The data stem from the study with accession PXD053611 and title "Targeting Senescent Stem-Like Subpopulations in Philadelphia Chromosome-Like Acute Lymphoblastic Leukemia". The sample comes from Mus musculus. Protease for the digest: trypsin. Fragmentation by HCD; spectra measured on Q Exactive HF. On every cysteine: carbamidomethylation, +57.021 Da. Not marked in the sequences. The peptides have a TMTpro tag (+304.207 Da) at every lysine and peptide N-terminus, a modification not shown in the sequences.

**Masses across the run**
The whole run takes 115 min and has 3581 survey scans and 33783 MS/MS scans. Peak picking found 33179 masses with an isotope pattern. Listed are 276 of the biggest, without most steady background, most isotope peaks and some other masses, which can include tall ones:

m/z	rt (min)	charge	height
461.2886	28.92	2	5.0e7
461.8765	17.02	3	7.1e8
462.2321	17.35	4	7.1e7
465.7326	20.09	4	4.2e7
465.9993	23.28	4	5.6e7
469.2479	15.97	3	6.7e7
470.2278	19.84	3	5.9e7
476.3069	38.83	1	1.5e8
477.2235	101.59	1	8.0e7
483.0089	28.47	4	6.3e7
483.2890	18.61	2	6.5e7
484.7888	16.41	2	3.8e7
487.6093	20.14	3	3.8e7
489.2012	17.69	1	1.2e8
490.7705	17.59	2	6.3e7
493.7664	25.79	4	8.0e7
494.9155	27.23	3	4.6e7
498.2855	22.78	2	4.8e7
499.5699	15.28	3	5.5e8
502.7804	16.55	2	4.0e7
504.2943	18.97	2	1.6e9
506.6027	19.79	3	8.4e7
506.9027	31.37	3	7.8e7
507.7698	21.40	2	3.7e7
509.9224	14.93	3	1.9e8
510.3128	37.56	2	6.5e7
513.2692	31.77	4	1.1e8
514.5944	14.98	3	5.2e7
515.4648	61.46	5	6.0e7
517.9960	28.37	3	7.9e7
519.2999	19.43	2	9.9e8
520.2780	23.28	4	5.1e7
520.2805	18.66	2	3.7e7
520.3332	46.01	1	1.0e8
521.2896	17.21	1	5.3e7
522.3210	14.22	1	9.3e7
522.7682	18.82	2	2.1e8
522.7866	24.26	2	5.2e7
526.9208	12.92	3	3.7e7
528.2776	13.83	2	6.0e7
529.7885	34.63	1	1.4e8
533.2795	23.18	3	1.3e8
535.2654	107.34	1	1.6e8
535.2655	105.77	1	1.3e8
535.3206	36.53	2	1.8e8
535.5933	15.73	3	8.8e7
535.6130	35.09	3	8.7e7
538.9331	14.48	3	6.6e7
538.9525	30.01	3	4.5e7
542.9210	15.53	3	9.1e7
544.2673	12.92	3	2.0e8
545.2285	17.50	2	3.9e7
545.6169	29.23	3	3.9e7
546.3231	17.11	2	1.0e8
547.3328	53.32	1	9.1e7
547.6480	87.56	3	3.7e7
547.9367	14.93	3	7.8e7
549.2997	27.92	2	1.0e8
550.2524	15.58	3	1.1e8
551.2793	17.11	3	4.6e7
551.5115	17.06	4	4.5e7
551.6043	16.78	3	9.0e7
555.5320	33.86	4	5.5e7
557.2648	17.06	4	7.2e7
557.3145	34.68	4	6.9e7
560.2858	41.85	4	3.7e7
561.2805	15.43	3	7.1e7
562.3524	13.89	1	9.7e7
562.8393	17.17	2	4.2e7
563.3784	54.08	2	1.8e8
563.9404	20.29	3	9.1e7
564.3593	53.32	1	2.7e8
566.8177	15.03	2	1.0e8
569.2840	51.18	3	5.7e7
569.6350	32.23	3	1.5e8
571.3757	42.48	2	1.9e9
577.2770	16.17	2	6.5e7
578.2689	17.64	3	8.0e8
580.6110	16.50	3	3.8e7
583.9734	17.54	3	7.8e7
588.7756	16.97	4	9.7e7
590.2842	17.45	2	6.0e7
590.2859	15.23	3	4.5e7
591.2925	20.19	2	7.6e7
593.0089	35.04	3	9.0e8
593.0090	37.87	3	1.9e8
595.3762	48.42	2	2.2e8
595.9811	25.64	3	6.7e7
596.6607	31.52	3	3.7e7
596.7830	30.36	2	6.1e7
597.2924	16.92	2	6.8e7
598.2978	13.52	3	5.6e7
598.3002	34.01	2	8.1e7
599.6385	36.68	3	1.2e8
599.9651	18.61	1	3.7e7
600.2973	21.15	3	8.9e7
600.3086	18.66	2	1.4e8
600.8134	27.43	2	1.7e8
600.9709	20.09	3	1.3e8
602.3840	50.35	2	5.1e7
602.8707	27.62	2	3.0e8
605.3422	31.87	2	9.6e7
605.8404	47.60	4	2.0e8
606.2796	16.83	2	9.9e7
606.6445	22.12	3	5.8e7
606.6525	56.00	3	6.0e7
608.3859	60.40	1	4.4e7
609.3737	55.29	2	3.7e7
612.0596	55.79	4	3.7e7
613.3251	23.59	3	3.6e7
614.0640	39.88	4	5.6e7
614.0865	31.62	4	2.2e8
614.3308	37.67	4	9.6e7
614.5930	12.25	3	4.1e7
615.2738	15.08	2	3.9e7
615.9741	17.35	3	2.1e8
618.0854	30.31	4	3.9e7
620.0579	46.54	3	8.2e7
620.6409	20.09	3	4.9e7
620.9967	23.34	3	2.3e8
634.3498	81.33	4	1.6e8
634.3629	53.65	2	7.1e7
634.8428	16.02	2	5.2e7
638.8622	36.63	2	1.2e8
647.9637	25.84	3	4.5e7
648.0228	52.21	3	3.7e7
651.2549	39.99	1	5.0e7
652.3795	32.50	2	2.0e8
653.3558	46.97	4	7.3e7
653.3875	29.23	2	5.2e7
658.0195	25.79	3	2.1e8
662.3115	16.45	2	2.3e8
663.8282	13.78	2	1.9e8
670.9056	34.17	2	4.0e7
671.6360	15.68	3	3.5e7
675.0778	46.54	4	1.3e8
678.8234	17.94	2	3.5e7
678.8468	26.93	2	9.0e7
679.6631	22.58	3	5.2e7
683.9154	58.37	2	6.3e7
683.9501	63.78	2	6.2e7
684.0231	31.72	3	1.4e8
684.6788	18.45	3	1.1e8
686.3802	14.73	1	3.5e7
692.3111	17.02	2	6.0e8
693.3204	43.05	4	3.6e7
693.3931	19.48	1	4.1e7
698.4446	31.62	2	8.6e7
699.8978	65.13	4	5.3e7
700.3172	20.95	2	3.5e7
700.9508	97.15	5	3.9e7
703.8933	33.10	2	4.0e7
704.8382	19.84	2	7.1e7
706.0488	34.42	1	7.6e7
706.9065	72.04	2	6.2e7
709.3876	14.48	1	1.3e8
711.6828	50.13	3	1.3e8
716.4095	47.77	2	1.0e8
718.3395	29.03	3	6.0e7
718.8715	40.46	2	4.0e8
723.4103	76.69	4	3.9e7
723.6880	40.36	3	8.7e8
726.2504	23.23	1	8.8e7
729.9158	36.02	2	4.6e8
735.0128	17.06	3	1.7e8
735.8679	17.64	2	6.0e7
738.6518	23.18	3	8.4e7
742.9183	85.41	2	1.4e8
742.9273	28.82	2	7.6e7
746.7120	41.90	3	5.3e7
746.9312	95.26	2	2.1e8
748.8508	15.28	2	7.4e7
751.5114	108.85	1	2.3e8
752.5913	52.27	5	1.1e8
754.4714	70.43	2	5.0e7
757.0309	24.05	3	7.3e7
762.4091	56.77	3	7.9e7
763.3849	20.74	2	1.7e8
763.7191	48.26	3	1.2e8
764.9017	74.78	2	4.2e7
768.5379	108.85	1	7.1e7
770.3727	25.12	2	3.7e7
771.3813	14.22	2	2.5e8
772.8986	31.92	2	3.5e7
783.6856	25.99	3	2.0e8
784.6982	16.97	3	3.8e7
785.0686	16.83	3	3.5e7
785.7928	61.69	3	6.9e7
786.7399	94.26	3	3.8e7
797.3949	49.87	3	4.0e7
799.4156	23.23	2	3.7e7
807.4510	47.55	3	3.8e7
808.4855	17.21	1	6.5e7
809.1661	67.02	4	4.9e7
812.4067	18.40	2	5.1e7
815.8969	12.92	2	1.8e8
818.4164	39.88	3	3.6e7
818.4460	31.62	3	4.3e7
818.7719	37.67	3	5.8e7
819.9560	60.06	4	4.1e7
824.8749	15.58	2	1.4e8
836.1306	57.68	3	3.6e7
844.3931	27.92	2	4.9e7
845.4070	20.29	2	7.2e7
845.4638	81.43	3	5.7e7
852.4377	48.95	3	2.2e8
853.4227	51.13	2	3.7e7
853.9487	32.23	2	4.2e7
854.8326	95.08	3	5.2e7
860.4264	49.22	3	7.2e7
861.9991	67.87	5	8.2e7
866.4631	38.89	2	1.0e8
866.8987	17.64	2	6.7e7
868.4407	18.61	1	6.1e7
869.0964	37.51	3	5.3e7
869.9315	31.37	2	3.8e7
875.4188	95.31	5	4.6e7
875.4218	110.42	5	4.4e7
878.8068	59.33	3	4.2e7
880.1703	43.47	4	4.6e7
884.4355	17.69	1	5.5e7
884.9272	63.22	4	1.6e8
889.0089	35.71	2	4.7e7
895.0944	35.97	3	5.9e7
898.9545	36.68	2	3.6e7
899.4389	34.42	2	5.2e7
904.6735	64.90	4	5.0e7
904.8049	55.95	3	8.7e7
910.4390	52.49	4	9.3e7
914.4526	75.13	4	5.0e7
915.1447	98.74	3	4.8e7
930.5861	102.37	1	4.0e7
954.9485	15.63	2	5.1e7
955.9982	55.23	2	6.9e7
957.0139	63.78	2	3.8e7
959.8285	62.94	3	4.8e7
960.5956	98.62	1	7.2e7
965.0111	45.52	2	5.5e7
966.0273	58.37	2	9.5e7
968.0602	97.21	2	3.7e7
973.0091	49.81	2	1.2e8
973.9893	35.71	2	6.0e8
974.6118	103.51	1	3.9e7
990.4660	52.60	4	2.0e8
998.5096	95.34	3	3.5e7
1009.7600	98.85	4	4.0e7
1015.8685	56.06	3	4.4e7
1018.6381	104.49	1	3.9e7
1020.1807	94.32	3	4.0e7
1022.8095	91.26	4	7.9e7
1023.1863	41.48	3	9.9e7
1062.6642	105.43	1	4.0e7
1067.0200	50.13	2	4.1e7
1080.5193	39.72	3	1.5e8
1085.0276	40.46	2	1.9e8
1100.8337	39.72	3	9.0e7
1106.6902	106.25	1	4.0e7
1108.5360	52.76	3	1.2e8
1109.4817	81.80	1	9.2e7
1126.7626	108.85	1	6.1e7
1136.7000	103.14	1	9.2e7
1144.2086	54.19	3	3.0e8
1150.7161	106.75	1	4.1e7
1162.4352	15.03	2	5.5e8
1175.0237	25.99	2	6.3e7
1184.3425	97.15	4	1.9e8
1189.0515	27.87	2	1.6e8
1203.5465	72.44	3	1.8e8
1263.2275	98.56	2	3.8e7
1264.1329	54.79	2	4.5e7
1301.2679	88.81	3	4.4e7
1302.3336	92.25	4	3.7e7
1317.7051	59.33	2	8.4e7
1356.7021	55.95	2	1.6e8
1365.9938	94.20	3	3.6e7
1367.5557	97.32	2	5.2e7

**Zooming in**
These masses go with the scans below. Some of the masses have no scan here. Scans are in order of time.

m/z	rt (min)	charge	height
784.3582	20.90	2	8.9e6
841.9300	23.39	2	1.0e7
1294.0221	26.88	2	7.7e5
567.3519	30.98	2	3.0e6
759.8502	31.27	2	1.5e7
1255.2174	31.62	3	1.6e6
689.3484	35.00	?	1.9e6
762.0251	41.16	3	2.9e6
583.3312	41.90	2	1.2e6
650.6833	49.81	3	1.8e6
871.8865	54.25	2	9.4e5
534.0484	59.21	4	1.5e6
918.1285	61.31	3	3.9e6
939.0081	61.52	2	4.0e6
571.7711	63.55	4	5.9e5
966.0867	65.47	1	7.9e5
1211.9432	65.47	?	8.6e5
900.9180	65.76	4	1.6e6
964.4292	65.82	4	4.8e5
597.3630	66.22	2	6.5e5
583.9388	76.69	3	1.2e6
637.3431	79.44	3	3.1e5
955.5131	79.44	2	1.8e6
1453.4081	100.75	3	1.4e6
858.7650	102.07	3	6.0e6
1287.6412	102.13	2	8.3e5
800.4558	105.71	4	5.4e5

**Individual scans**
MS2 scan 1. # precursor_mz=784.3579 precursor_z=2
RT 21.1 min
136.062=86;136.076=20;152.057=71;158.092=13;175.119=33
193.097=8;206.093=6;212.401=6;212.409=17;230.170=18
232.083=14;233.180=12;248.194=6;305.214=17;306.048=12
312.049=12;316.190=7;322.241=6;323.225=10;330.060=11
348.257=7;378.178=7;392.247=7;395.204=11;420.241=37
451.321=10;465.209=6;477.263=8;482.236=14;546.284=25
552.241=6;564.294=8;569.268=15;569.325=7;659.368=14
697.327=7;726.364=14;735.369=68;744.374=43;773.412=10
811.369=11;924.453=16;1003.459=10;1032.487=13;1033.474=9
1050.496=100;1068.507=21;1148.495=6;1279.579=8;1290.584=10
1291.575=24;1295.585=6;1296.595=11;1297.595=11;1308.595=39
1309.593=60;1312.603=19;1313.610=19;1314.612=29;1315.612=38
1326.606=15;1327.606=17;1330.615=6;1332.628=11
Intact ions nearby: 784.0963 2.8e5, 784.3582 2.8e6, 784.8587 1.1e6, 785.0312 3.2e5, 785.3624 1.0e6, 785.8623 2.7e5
Best candidate: DGS(+79.97)LNQSSGYR
ID confidence: near certain
Explained peaks:
Y immonium	136.076
y1-NH3	158.092
y1	175.119
intact tag	305.214
y3-NH3	378.178
a1	392.247
y3	395.204
b1	420.241
y4-NH3	465.209
b2	477.263
y4	482.236
b3-H3PO4	546.284
y5-NH3	552.241
y5	569.268
b4-H3PO4	659.368
y6	697.327
parent-H3PO4++	735.369
b5-H3PO4	773.412
y7	811.369
y8	924.453
y10-H3PO4	1050.496

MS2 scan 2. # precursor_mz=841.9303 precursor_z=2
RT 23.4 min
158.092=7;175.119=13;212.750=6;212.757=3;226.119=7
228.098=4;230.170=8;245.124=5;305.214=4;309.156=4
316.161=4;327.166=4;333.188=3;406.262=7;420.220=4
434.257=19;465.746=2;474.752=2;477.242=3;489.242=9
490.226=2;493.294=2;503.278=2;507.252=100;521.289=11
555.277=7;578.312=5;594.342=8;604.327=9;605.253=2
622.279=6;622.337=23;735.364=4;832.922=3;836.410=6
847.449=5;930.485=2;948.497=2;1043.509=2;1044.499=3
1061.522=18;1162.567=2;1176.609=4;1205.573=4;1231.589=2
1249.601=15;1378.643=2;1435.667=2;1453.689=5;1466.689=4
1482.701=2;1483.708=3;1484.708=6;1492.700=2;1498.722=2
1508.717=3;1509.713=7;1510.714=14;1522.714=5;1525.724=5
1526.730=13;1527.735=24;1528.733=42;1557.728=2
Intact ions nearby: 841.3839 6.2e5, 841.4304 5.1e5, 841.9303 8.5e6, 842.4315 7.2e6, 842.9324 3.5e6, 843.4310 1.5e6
Best candidate: ESTPQTLDSSASR
ID confidence: near certain
Explained peaks:
y1-NH3	158.092
y1	175.119
internal PQ	226.119
y2-NH3	245.124
intact tag	305.214
internal TPQ-H2O	309.156
y3-NH3	316.161
internal TPQ	327.166
y3	333.188
a1	406.262
y4	420.220
b1	434.257
y5-H2O	489.242
y5-NH3	490.226
a2	493.294
b2-H2O	503.278
y5	507.252
b2	521.289
internal PQTLD	555.277
a3	594.342
b3-H2O	604.327
y6-NH3	605.253
y6	622.279
b3	622.337
y7	735.364
parent-H2O++	832.922
y8	836.410
b5	847.449
b6-H2O	930.485
b6	948.497
y10-H2O	1043.509
y10-NH3	1044.499
y10	1061.522
y11	1162.567
b8	1176.609
y12-H2O	1231.589
y12	1249.601

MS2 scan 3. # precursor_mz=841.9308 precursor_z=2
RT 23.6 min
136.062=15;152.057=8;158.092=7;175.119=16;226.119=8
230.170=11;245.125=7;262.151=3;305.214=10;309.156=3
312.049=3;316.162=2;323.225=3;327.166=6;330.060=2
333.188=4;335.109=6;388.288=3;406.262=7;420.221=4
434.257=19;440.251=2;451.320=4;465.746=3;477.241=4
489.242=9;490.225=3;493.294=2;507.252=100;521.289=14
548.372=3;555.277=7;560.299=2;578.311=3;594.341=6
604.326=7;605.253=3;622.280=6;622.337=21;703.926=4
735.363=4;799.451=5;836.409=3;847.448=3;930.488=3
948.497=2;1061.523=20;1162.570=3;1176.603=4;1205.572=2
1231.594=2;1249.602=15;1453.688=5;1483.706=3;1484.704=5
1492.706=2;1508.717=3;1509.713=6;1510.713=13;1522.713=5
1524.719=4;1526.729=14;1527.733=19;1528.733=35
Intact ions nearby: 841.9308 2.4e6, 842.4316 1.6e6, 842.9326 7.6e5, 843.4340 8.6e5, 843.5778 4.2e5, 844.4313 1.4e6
The same precursor as scan 2 and at about the same time. The peaks in common include scan 2's y4, y5, y6, y7, y8, y10, y11 and y12.
Best candidate: ESTPQTLDSSASR
ID confidence: near certain
Explained peaks:
y1-NH3	158.092
y1	175.119
internal PQ	226.119
y2-NH3	245.125
y2	262.151
intact tag	305.214
internal TPQ-H2O	309.156
y3-NH3	316.162
internal TPQ	327.166
y3	333.188
a1	406.262
y4	420.221
b1	434.257
internal PQTL	440.251
y5-H2O	489.242
y5-NH3	490.225
a2	493.294
y5	507.252
b2	521.289
internal PQTLD	555.277
a3	594.341
b3-H2O	604.326
y6-NH3	605.253
y6	622.280
b3	622.337
y7	735.363
y8	836.409
b5	847.448
b6-H2O	930.488
b6	948.497
y10	1061.523
y11	1162.570
b8	1176.603
y12-H2O	1231.594
y12	1249.602

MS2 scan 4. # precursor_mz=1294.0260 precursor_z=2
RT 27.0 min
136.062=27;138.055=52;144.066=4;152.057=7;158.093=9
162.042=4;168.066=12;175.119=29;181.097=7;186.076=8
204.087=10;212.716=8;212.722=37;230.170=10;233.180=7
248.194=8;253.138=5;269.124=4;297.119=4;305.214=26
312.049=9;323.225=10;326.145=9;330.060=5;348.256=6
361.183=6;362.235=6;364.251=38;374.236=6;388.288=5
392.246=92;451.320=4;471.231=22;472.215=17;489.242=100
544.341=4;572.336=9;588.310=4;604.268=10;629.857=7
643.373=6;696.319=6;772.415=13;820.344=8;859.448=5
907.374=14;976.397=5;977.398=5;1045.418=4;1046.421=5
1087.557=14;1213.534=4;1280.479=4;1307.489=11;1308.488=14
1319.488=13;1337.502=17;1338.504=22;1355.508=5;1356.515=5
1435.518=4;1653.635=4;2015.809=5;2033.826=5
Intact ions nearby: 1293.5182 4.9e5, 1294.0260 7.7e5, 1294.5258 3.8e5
Best candidate: SPM(+15.99)AESLDGGCSS(+79.97)SSEDQGER as its M+1 isotope
ID confidence: toss-up
Alternatives: S(+79.97)PM(+15.99)AESLDGGCSSSSEDQGER as its M+1 isotope (long shot); SPM(+15.99)AES(+79.97)LDGGCSSSSEDQGER as its M+1 isotope (long shot); SPM(+15.99)AESLDGGCS(+79.97)SSSEDQGER as its M+1 isotope (long shot)
Explained peaks, taking the likeliest candidate:
y1-NH3	158.093
y1	175.119
intact tag	305.214
y3	361.183
a1	364.251
b1	392.246
y4-H2O	471.231
y4-NH3	472.215
y4	489.242
b3-CH4SO	572.336
y5	604.268
b4-CH4SO	643.373
b5-CH4SO	772.415
y7	820.344
b6-CH4SO	859.448
y8	907.374
y9-H3PO4	976.397
y9-H3PO4 iso1	977.398
b8-CH4SO	1087.557
y12-H3PO4	1280.479
y13-H3PO4	1337.502
y13-H3PO4 iso1	1338.504

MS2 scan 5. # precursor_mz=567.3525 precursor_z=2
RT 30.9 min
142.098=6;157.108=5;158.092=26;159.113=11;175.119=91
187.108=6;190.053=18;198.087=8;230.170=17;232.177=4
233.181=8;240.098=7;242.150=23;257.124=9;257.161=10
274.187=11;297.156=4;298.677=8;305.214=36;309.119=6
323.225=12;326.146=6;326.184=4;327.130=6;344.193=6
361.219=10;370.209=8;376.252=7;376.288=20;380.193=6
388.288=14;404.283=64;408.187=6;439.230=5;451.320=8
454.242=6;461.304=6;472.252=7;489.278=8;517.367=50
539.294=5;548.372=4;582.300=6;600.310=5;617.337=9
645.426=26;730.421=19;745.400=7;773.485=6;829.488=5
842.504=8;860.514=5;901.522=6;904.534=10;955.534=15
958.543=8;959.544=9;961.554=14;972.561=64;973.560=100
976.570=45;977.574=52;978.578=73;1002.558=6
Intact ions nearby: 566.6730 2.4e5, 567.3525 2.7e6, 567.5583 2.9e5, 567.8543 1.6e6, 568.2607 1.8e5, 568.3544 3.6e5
Best candidate: VIQQSVR
ID confidence: near certain
Explained peaks:
y1-H2O	157.108
y1-NH3	158.092
y1	175.119
y2-NH3	257.161
y2	274.187
intact tag	305.214
y3-NH3	344.193
y3	361.219
internal IQQ	370.209
a1	376.288
b1	404.283
y4-NH3	472.252
y4	489.278
b2	517.367
y5-NH3	600.310
y5	617.337
b3	645.426
y6	730.421
b4	773.485
b5-H2O	842.504
b5	860.514

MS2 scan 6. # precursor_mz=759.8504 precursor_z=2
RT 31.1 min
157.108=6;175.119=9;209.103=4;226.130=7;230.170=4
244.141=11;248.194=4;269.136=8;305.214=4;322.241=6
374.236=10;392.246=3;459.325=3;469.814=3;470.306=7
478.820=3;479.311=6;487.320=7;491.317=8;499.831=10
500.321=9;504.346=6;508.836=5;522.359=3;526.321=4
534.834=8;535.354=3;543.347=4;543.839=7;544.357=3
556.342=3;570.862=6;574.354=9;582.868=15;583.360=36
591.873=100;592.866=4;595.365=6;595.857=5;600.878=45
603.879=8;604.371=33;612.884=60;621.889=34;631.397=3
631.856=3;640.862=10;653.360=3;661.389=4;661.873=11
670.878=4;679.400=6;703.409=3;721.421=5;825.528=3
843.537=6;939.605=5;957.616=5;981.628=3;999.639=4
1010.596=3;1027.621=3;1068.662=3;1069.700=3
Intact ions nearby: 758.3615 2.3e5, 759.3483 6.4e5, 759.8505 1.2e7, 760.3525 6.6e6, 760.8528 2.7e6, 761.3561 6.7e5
Best candidate: unassigned

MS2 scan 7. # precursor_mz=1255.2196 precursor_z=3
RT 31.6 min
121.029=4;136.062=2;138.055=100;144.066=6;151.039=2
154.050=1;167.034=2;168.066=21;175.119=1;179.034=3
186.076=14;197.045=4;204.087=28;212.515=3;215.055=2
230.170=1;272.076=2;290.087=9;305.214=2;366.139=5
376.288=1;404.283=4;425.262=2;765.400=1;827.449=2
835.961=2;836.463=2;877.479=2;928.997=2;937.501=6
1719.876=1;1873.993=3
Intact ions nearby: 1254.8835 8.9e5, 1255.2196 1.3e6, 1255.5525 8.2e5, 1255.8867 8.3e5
Best candidate: VVNSTTGPGEHLR with an N-glycan of about 2093 Da, composition not settled
ID confidence: very likely
Explained peaks:
HexNAc fragment	138.055
HexNAc fragment	144.066
HexNAc-2H2O	168.066
y1	175.119
HexNAc-H2O	186.076
HexNAc	204.087
intact tag	305.214
HexHexNAc	366.139
a1	376.288
b1	404.283
y3	425.262
y7	765.400
Y0++	835.961
Y0++ iso1	836.463
Y1++	937.501
Y1	1873.993

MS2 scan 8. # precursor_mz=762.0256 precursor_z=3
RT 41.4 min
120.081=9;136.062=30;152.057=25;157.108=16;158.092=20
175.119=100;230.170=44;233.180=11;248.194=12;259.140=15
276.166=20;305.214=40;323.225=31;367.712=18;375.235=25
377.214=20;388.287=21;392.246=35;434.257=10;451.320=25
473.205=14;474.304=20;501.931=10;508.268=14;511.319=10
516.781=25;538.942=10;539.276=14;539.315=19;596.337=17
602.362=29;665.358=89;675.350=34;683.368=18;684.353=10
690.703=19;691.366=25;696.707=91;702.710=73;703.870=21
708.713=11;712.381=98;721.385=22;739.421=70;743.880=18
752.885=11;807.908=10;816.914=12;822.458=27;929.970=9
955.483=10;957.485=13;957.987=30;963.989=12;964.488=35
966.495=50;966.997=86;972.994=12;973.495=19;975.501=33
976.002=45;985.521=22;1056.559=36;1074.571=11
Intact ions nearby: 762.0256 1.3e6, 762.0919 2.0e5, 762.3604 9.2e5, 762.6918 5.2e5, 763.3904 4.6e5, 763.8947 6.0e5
Best candidate: SFGS(+79.97)PNRAYT(+79.97)HQVVTR
ID confidence: near certain
Explained peaks:
F immonium	120.081
y1-H2O	157.108
y1-NH3	158.092
y1	175.119
y2-NH3	259.140
y2	276.166
intact tag	305.214
y3	375.235
b1	392.246
y4	474.304
a2	511.319
b7-H3PO4++	516.781
b2	539.315
b3	596.337
y5	602.362
b4-H3PO4	665.358
y12-H3PO4++	712.381
y6	739.421
y7-H3PO4	822.458
y8-H3PO4	985.521
y9-H3PO4	1056.559

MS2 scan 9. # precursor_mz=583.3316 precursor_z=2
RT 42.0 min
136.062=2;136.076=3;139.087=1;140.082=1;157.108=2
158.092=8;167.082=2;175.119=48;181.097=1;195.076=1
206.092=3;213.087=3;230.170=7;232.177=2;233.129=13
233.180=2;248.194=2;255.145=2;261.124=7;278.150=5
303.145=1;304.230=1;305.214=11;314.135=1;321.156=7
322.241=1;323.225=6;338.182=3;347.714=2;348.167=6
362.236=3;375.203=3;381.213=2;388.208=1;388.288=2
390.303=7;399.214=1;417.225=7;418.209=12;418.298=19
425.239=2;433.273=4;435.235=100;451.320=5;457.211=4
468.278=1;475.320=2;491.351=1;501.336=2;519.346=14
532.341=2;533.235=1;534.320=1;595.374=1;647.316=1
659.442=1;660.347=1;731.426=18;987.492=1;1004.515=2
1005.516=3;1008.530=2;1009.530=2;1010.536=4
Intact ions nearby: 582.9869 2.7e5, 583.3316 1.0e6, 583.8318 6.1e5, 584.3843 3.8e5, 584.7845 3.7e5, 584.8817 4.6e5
Best candidate: LTPDPYR
ID confidence: likely
Explained peaks:
Y immonium	136.076
y1-H2O	157.108
y1-NH3	158.092
y1	175.119
internal PD	213.087
internal PY-CO	233.129
internal PY	261.124
intact tag	305.214
internal TPD	314.135
y2-NH3	321.156
y2	338.182
a1	390.303
y3-H2O	417.225
y3-NH3	418.209
b1	418.298
y3	435.235
a2	491.351
b2-H2O	501.336
b2	519.346
y4-NH3	533.235
y5	647.316
b4	731.426

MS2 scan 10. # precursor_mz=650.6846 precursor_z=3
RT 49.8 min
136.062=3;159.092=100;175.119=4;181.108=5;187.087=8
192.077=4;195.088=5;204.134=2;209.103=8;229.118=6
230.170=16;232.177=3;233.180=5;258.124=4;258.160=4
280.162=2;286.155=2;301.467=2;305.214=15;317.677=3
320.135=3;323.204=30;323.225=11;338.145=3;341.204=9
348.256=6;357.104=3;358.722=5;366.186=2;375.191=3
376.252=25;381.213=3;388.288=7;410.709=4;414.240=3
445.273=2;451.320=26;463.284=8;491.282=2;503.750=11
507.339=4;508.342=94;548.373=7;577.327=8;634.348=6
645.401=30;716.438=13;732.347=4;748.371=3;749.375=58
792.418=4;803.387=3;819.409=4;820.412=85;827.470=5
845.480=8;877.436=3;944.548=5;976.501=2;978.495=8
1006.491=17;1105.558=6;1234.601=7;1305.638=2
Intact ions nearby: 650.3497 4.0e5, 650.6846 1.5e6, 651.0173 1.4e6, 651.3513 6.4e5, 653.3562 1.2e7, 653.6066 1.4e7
Best candidate: ASNGDAWVEAHGK
ID confidence: near certain
Explained peaks:
W immonium	159.092
internal AH-CO	181.108
internal HG	195.088
internal AH	209.103
internal VE	229.118
internal AW	258.124
internal WV-CO	258.160
internal WV	286.155
intact tag	305.214
internal EAH-H2O	320.135
y3++	323.204
internal EAH	338.145
a1	348.256
y4++	358.722
b1	376.252
y5-H2O++	414.240
b2-H2O	445.273
y1	451.320
b2	463.284
y2	508.342
b3	577.327
b4	634.348
y3	645.401
y4	716.438
b5-NH3	732.347
b5	749.375
a6	792.418
b6-NH3	803.387
b6	820.412
y5-H2O	827.470
y5	845.480
y6	944.548
a7	978.495
b7	1006.491
b8	1105.558
b9	1234.601
b10	1305.638

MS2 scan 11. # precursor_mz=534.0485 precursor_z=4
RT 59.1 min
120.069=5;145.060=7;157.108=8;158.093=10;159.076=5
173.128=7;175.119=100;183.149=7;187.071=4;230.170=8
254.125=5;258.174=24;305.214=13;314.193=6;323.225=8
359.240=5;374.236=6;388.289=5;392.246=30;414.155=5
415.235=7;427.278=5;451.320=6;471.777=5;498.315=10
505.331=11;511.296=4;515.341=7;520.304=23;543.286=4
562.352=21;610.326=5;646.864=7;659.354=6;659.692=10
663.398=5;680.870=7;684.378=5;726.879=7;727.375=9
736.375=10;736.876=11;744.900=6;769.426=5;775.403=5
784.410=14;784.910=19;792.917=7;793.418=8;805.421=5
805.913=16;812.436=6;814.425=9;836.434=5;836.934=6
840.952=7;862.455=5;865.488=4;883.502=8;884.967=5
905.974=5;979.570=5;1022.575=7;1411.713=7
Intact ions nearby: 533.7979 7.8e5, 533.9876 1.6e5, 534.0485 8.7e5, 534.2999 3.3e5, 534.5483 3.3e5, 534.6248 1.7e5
Best candidate: SIGTCNRPLGAGEALRR as its M+1 isotope
ID confidence: near certain
Explained peaks:
y1-H2O	157.108
y1-NH3	158.093
internal GT	159.076
y1	175.119
internal GE	187.071
y4++	258.174
intact tag	305.214
y2-NH3	314.193
b1	392.246
y8++	415.235
y3-NH3	427.278
y9++	471.777
y4-NH3	498.315
b2	505.331
y10-H2O++	511.296
y4	515.341
y10++	520.304
y15+++	543.286
b3	562.352
y12-NH3++	646.864
b4	663.398
b10++	680.870
y6-NH3	684.378
y13-NH3++	726.879
y13-NH3++ iso1	727.375
b12++	744.900
b5-H2O	805.421
y15-NH3++	805.913
y8-NH3	812.436
y15++	814.425
y16-NH3++	862.455
y10-NH3	1022.575

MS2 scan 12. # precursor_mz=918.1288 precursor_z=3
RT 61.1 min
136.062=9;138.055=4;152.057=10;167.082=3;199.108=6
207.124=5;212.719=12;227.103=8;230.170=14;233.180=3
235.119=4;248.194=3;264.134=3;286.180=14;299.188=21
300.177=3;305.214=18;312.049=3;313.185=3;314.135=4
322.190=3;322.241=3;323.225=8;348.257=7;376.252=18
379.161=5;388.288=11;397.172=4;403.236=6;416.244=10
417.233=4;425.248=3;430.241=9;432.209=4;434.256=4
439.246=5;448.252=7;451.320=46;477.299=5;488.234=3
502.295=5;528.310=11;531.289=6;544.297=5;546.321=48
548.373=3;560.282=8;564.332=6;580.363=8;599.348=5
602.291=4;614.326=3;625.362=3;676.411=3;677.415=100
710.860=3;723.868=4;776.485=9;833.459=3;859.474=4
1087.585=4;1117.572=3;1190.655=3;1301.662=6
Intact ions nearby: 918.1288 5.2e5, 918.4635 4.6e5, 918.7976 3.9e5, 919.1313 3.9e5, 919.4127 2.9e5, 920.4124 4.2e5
Best candidate: ATS(+79.97)PPHLDGTSNPESTVPEK
ID confidence: very likely
Explained peaks:
internal PE-CO	199.108
internal PH-CO	207.124
internal PE	227.103
internal PH	235.119
intact tag	305.214
internal PES	314.135
a1	348.257
b1	376.252
b6-H3PO4++	439.246
y1	451.320
b2	477.299
b6++	488.234
b3-H3PO4	546.321
internal PPHLD	560.282
y2	580.363
b8++	602.291
y3	677.415
y4	776.485
y8	1190.655

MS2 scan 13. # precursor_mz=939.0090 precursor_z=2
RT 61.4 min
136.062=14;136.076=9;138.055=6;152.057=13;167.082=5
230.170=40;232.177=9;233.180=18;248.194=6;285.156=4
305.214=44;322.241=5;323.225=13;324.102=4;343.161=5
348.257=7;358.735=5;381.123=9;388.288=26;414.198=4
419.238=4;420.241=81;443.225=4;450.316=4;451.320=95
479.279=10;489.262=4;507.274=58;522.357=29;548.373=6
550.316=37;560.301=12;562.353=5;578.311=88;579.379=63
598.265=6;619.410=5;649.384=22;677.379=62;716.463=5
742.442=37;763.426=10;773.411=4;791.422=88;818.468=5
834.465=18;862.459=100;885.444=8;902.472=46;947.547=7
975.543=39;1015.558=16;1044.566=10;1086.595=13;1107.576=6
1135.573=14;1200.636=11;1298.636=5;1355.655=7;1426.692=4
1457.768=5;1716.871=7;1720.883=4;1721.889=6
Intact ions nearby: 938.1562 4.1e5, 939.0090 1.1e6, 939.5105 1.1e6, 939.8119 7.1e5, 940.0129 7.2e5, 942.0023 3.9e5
Best candidate: DSAVNAICYGAK
ID confidence: near certain
Explained peaks:
Y immonium	136.076
internal AVN	285.156
intact tag	305.214
internal CY	324.102
internal CYG	381.123
b1	420.241
y1	451.320
a2	479.279
b2-H2O	489.262
b2	507.274
y2	522.357
a3	550.316
b3-H2O	560.301
y3-NH3	562.353
b3	578.311
y3	579.379
a4	649.384
b4	677.379
y4	742.442
a5	763.426
b5-H2O	773.411
b5	791.422
a6	834.465
b6	862.459
y5-NH3	885.444
y5	902.472
a7	947.547
b7	975.543
y6	1015.558
y7	1086.595
a8	1107.576
b8	1135.573
y8	1200.636
b9	1298.636
b10	1355.655
b11	1426.692
y11	1457.768

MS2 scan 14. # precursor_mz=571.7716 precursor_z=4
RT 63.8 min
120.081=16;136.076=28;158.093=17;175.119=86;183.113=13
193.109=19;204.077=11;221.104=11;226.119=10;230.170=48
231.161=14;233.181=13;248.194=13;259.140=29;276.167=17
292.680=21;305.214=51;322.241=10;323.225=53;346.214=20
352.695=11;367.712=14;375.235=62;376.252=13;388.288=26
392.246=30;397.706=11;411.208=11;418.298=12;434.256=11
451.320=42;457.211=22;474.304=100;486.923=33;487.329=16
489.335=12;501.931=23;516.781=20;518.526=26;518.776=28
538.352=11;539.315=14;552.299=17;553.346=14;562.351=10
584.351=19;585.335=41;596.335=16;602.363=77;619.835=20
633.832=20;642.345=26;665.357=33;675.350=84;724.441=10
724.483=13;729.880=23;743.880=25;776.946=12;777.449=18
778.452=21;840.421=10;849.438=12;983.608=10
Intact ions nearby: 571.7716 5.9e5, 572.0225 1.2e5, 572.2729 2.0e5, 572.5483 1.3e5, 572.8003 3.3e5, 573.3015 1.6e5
The same neutral mass as scan 8, in a different charge state, but 22 min later. Shared peaks include that scan's b1, b2, b3, y1, y2, y3, y4 and y5.
Best candidate: SFGS(+79.97)PNRAYT(+79.97)HQVVTR
ID confidence: likely
Alternatives: SFGS(+79.97)PNRAY(+79.97)THQVVTR (long shot)
Explained peaks, taking the likeliest candidate:
F immonium	120.081
Y immonium	136.076
y1-NH3	158.093
y1	175.119
y2-NH3	259.140
y2	276.167
y5-H2O++	292.680
intact tag	305.214
y3	375.235
b1	392.246
y4	474.304
b7-H3PO4++	516.781
b2	539.315
b8-H3PO4++	552.299
y5-H2O	584.351
y5-NH3	585.335
b3	596.335
y5	602.363
b9-H3PO4++	633.832
b4-H3PO4	665.357

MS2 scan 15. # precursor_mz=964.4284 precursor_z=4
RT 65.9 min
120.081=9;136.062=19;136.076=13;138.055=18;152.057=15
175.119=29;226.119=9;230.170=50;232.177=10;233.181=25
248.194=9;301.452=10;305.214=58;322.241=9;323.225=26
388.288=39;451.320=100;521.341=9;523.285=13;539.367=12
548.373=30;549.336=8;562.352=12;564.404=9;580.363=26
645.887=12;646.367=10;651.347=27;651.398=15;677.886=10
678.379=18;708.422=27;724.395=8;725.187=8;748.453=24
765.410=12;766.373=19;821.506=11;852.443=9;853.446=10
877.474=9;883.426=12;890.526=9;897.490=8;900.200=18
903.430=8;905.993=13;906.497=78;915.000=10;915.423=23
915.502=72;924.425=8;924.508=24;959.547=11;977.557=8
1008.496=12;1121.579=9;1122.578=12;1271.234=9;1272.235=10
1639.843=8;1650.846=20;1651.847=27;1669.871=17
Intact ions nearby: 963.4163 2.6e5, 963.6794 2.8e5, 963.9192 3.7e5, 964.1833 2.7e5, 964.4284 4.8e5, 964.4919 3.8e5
Best candidate: GLKEGINPGY(+79.97)DDY(+79.97)ADSDEDQHDAYLER as its M+1 isotope
ID confidence: toss-up
Alternatives: GLKEGINPGY(+79.97)DDYADS(+79.97)DEDQHDAYLER as its M+1 isotope (long shot); GLKEGINPGYDDY(+79.97)ADS(+79.97)DEDQHDAYLER as its M+1 isotope (long shot)
Explained peaks, taking the likeliest candidate:
Y immonium	136.076
y1	175.119
intact tag	305.214
y5	651.347
y6	766.373
y7	903.430

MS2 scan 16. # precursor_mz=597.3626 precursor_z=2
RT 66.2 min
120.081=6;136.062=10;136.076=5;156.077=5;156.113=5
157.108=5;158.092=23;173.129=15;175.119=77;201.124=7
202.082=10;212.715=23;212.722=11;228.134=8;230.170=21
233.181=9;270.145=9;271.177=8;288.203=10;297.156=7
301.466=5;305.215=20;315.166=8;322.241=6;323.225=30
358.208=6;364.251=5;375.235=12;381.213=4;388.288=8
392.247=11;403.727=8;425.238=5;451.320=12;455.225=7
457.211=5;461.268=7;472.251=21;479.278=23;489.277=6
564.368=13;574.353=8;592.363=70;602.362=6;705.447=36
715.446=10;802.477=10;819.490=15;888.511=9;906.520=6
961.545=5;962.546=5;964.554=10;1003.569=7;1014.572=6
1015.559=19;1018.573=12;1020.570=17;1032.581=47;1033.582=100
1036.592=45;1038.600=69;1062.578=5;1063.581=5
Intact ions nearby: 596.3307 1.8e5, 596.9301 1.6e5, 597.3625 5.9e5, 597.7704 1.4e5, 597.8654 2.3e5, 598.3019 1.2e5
Best candidate: SSLINSLR
ID confidence: near certain
Explained peaks:
y1-H2O	157.108
y1-NH3	158.092
y1	175.119
y2-NH3	271.177
y2	288.203
internal INS-H2O	297.156
intact tag	305.215
internal INS	315.166
y3-NH3	358.208
a1	364.251
y3	375.235
b1	392.247
b2-H2O	461.268
y4-NH3	472.251
b2	479.278
y4	489.277
a3	564.368
b3-H2O	574.353
b3	592.363
y5	602.362
b4	705.447
y6	715.446
y7	802.477
b5	819.490
b6-H2O	888.511
b6	906.520

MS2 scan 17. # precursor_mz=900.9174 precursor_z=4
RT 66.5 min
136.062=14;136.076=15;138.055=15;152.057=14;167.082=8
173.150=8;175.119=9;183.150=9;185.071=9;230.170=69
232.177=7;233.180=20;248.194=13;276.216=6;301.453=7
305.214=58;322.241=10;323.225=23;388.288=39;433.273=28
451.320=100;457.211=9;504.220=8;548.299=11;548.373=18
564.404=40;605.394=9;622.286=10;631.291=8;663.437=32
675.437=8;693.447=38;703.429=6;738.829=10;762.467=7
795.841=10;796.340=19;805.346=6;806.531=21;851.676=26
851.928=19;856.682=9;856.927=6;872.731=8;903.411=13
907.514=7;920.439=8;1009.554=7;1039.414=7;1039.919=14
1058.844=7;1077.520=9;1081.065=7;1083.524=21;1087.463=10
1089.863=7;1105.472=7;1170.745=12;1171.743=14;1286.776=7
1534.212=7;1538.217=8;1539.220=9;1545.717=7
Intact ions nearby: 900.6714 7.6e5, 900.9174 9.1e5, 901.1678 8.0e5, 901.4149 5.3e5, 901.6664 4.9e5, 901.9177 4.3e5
Best candidate: no confident match

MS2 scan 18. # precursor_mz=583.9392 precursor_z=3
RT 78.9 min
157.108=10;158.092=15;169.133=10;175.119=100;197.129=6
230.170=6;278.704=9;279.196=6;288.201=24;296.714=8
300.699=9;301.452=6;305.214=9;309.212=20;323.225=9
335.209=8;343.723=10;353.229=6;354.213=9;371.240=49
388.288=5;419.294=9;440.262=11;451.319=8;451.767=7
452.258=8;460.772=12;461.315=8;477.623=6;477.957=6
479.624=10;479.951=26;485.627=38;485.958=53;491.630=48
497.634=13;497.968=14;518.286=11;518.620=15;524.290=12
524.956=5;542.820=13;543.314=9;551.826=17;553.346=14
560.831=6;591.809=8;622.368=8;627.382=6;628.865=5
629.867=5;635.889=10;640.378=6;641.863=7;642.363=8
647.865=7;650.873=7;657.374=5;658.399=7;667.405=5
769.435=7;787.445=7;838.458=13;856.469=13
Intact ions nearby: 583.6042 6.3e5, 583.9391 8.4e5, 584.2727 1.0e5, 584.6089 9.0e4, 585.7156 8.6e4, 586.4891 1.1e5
Best candidate: unidentified

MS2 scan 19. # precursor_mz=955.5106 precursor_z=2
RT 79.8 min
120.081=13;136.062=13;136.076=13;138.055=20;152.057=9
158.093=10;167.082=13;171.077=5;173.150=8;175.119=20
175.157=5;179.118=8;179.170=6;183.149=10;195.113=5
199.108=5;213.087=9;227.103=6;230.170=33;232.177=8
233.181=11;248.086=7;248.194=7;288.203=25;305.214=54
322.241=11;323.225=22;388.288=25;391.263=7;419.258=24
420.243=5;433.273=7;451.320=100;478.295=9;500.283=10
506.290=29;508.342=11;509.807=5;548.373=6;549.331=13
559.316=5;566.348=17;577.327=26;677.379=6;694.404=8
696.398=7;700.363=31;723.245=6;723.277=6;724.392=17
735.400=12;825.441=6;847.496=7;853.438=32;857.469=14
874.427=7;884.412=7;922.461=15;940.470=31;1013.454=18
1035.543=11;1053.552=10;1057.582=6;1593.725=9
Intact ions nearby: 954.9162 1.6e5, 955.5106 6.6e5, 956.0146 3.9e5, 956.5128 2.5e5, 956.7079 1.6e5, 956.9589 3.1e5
Best candidate: NSAFESLYQDK
ID confidence: near certain
Explained peaks:
F immonium	120.081
Y immonium	136.076
intact tag	305.214
a1	391.263
b1	419.258
y1	451.320
a2	478.295
b2	506.290
a3	549.331
b3-H2O	559.316
y2	566.348
b3	577.327
y3-NH3	677.379
y3	694.404
a4	696.398
b4	724.392
a5	825.441
b5	853.438
y4	857.469
b6-H2O	922.461
b6	940.470
b7-H2O	1035.543
b7	1053.552
y6	1057.582

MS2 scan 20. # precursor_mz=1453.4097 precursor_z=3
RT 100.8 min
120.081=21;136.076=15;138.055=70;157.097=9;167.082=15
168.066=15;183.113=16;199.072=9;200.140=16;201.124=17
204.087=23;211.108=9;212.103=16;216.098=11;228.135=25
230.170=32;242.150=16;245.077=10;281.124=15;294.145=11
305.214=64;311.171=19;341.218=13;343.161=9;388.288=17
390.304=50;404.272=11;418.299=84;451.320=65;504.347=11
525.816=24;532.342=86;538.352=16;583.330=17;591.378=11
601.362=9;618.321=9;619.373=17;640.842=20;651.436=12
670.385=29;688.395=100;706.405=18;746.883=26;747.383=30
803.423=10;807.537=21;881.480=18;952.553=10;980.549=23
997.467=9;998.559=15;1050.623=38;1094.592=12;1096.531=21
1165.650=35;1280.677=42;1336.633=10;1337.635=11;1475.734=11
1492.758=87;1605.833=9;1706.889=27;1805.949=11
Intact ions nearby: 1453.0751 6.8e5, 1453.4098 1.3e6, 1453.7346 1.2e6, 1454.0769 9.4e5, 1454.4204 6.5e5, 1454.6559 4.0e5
Best candidate: INSS(+79.97)PNVNTTASGVEDLNIIQVTIPDDDNERLSK as its M+1 isotope
ID confidence: very likely
Explained peaks:
internal GV	157.097
internal VT-H2O	183.113
internal LN-CO	200.140
internal VT	201.124
internal PN	212.103
internal NT	216.098
internal LN	228.135
internal IQ	242.150
internal ED	245.077
intact tag	305.214
internal PNV	311.171
internal LNI	341.218
internal DLN	343.161
a1	390.304
y4++	404.272
b1	418.299
y1	451.320
a2	504.347
y6++	525.816
b2	532.342
y2	538.352
y7++	583.330
a3	591.378
b3-H2O	601.362
b3	619.373
y8++	640.842
y3	651.436
b4-H3PO4	688.395
y10++	746.883
y10++ iso1	747.383
y11++	803.423
y4	807.537
b6	997.467
b7-H3PO4	998.559
y6	1050.623
b7	1096.531
y7	1165.650
y8	1280.677
y10-NH3	1475.734
y10	1492.758
y11	1605.833
y12	1706.889
y13	1805.949

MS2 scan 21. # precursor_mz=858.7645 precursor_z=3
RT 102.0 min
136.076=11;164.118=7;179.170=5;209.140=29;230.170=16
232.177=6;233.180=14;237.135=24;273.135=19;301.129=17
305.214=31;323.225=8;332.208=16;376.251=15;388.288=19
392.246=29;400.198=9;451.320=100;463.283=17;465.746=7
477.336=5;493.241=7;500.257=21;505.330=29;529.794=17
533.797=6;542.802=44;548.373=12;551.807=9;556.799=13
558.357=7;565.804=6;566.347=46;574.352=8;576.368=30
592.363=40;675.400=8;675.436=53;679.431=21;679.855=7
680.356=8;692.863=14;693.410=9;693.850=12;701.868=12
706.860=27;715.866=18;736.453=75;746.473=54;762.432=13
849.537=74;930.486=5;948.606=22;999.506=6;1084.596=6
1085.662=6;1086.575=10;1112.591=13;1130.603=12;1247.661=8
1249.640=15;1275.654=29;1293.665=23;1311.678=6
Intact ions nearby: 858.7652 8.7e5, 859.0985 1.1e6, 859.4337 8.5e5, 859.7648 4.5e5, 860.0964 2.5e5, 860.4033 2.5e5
Best candidate: SLSTS(+79.97)GES(+79.97)LYHVLGLDK
ID confidence: likely
Alternatives: SLSTS(+79.97)GESLY(+79.97)HVLGLDK (long shot); SLSTSGES(+79.97)LY(+79.97)HVLGLDK (long shot)
Explained peaks, taking the likeliest candidate:
Y immonium	136.076
intact tag	305.214
b1	392.246
internal YHV	400.198
y1	451.320
a2	477.336
b2	505.330
y2	566.347
b3-H2O	574.352
b3	592.363
b4-H2O	675.400
y3	679.431
b4	693.410
y4	736.453
b5-H3PO4	762.432
y5	849.537
y6	948.606
y7	1085.662

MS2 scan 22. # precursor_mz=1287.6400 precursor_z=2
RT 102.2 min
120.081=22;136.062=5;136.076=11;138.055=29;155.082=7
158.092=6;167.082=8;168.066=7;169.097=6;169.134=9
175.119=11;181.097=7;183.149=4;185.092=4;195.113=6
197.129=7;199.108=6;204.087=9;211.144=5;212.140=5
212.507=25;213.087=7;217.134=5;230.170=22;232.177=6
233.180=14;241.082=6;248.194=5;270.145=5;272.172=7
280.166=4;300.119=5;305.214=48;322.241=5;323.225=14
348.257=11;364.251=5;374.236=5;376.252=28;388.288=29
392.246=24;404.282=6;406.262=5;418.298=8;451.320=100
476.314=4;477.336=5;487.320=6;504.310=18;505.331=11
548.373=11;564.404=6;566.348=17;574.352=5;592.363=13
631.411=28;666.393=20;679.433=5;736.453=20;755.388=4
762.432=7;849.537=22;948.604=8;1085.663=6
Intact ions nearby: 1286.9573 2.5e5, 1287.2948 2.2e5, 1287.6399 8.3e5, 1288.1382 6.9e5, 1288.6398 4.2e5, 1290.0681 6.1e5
Best candidate: SLST(+79.97)SGESLY(+79.97)HVLGLDK
ID confidence: long shot
Alternatives: SLSTS(+79.97)GESLY(+79.97)HVLGLDK (long shot); SLSTS(+79.97)GES(+79.97)LYHVLGLDK (long shot); SLST(+79.97)SGES(+79.97)LYHVLGLDK (long shot)
Explained peaks, taking the likeliest candidate:
Y immonium	136.076
intact tag	305.214
a1	364.251
b1	392.246
y1	451.320
a2	477.336
b2-H2O	487.320
b2	505.331
y2	566.348
b3-H2O	574.352
b3	592.363
y3	679.433
y4	736.453
b5-H3PO4	762.432
y5	849.537
y6	948.604
y7	1085.663

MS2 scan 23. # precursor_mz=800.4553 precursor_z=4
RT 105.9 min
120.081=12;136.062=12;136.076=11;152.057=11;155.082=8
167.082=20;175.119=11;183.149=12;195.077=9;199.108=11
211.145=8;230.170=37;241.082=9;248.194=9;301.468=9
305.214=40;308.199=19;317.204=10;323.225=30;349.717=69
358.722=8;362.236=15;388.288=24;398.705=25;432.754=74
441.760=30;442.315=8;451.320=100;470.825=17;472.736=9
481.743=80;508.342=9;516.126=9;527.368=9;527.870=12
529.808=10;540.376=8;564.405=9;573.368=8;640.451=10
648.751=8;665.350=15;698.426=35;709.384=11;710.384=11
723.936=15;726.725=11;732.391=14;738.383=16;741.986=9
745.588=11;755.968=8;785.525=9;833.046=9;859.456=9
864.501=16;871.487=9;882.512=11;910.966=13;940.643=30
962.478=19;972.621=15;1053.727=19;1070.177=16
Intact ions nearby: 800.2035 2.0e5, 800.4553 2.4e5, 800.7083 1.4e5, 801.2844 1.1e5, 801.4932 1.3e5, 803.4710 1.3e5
Best candidate: GPRT(+79.97)PS(+79.97)PPPPILEDIILGKK as its M+1 isotope
ID confidence: near certain
Explained peaks:
internal PI-CO	183.149
internal PI	211.145
intact tag	305.214
b3++	308.199
b4-H3PO4++	349.717
b1	362.236
b4++	398.705
y2++	442.315
y1	451.320
y3++	470.825
b6-H3PO4++	481.743
y4++	527.368
y4++ iso1	527.870
y6++	640.451
y12+++	648.751
internal PPILED	665.350
b4-H3PO4	698.426
b11-H3PO4++	732.391
b14-H3PO4++	910.966
y3	940.643
b6-H3PO4	962.478
y12++	972.621
y4	1053.727

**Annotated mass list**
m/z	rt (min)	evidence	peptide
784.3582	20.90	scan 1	DGS(+79.97)LNQSSGYR
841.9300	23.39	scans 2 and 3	ESTPQTLDSSASR
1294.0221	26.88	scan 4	SPM(+15.99)AESLDGGCSS(+79.97)SSEDQGER as its M+1 isotope (site uncertain)
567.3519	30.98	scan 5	VIQQSVR
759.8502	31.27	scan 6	not assigned
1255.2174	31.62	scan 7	VVNSTTGPGEHLR carrying about 2093 Da of N-glycan of unsettled composition
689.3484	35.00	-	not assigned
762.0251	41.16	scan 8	SFGS(+79.97)PNRAYT(+79.97)HQVVTR
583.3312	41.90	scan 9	LTPDPYR (uncertain)
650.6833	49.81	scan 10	ASNGDAWVEAHGK
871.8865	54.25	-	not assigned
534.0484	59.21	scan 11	SIGTCNRPLGAGEALRR as its M+1 isotope
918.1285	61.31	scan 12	ATS(+79.97)PPHLDGTSNPESTVPEK
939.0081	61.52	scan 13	DSAVNAICYGAK
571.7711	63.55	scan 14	SFGS(+79.97)PNRAYT(+79.97)HQVVTR (site uncertain)
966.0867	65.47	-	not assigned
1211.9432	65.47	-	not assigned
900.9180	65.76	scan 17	not assigned
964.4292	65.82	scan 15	GLKEGINPGY(+79.97)DDY(+79.97)ADSDEDQHDAYLER as its M+1 isotope (only a guess)
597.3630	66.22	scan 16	SSLINSLR
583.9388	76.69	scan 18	not assigned
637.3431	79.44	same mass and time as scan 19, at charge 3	NSAFESLYQDK
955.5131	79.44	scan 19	NSAFESLYQDK
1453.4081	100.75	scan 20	INSS(+79.97)PNVNTTASGVEDLNIIQVTIPDDDNERLSK as its M+1 isotope
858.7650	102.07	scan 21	SLSTS(+79.97)GES(+79.97)LYHVLGLDK (site uncertain)
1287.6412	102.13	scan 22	SLST(+79.97)SGESLY(+79.97)HVLGLDK (only a guess)
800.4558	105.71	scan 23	GPRT(+79.97)PS(+79.97)PPPPILEDIILGKK as its M+1 isotope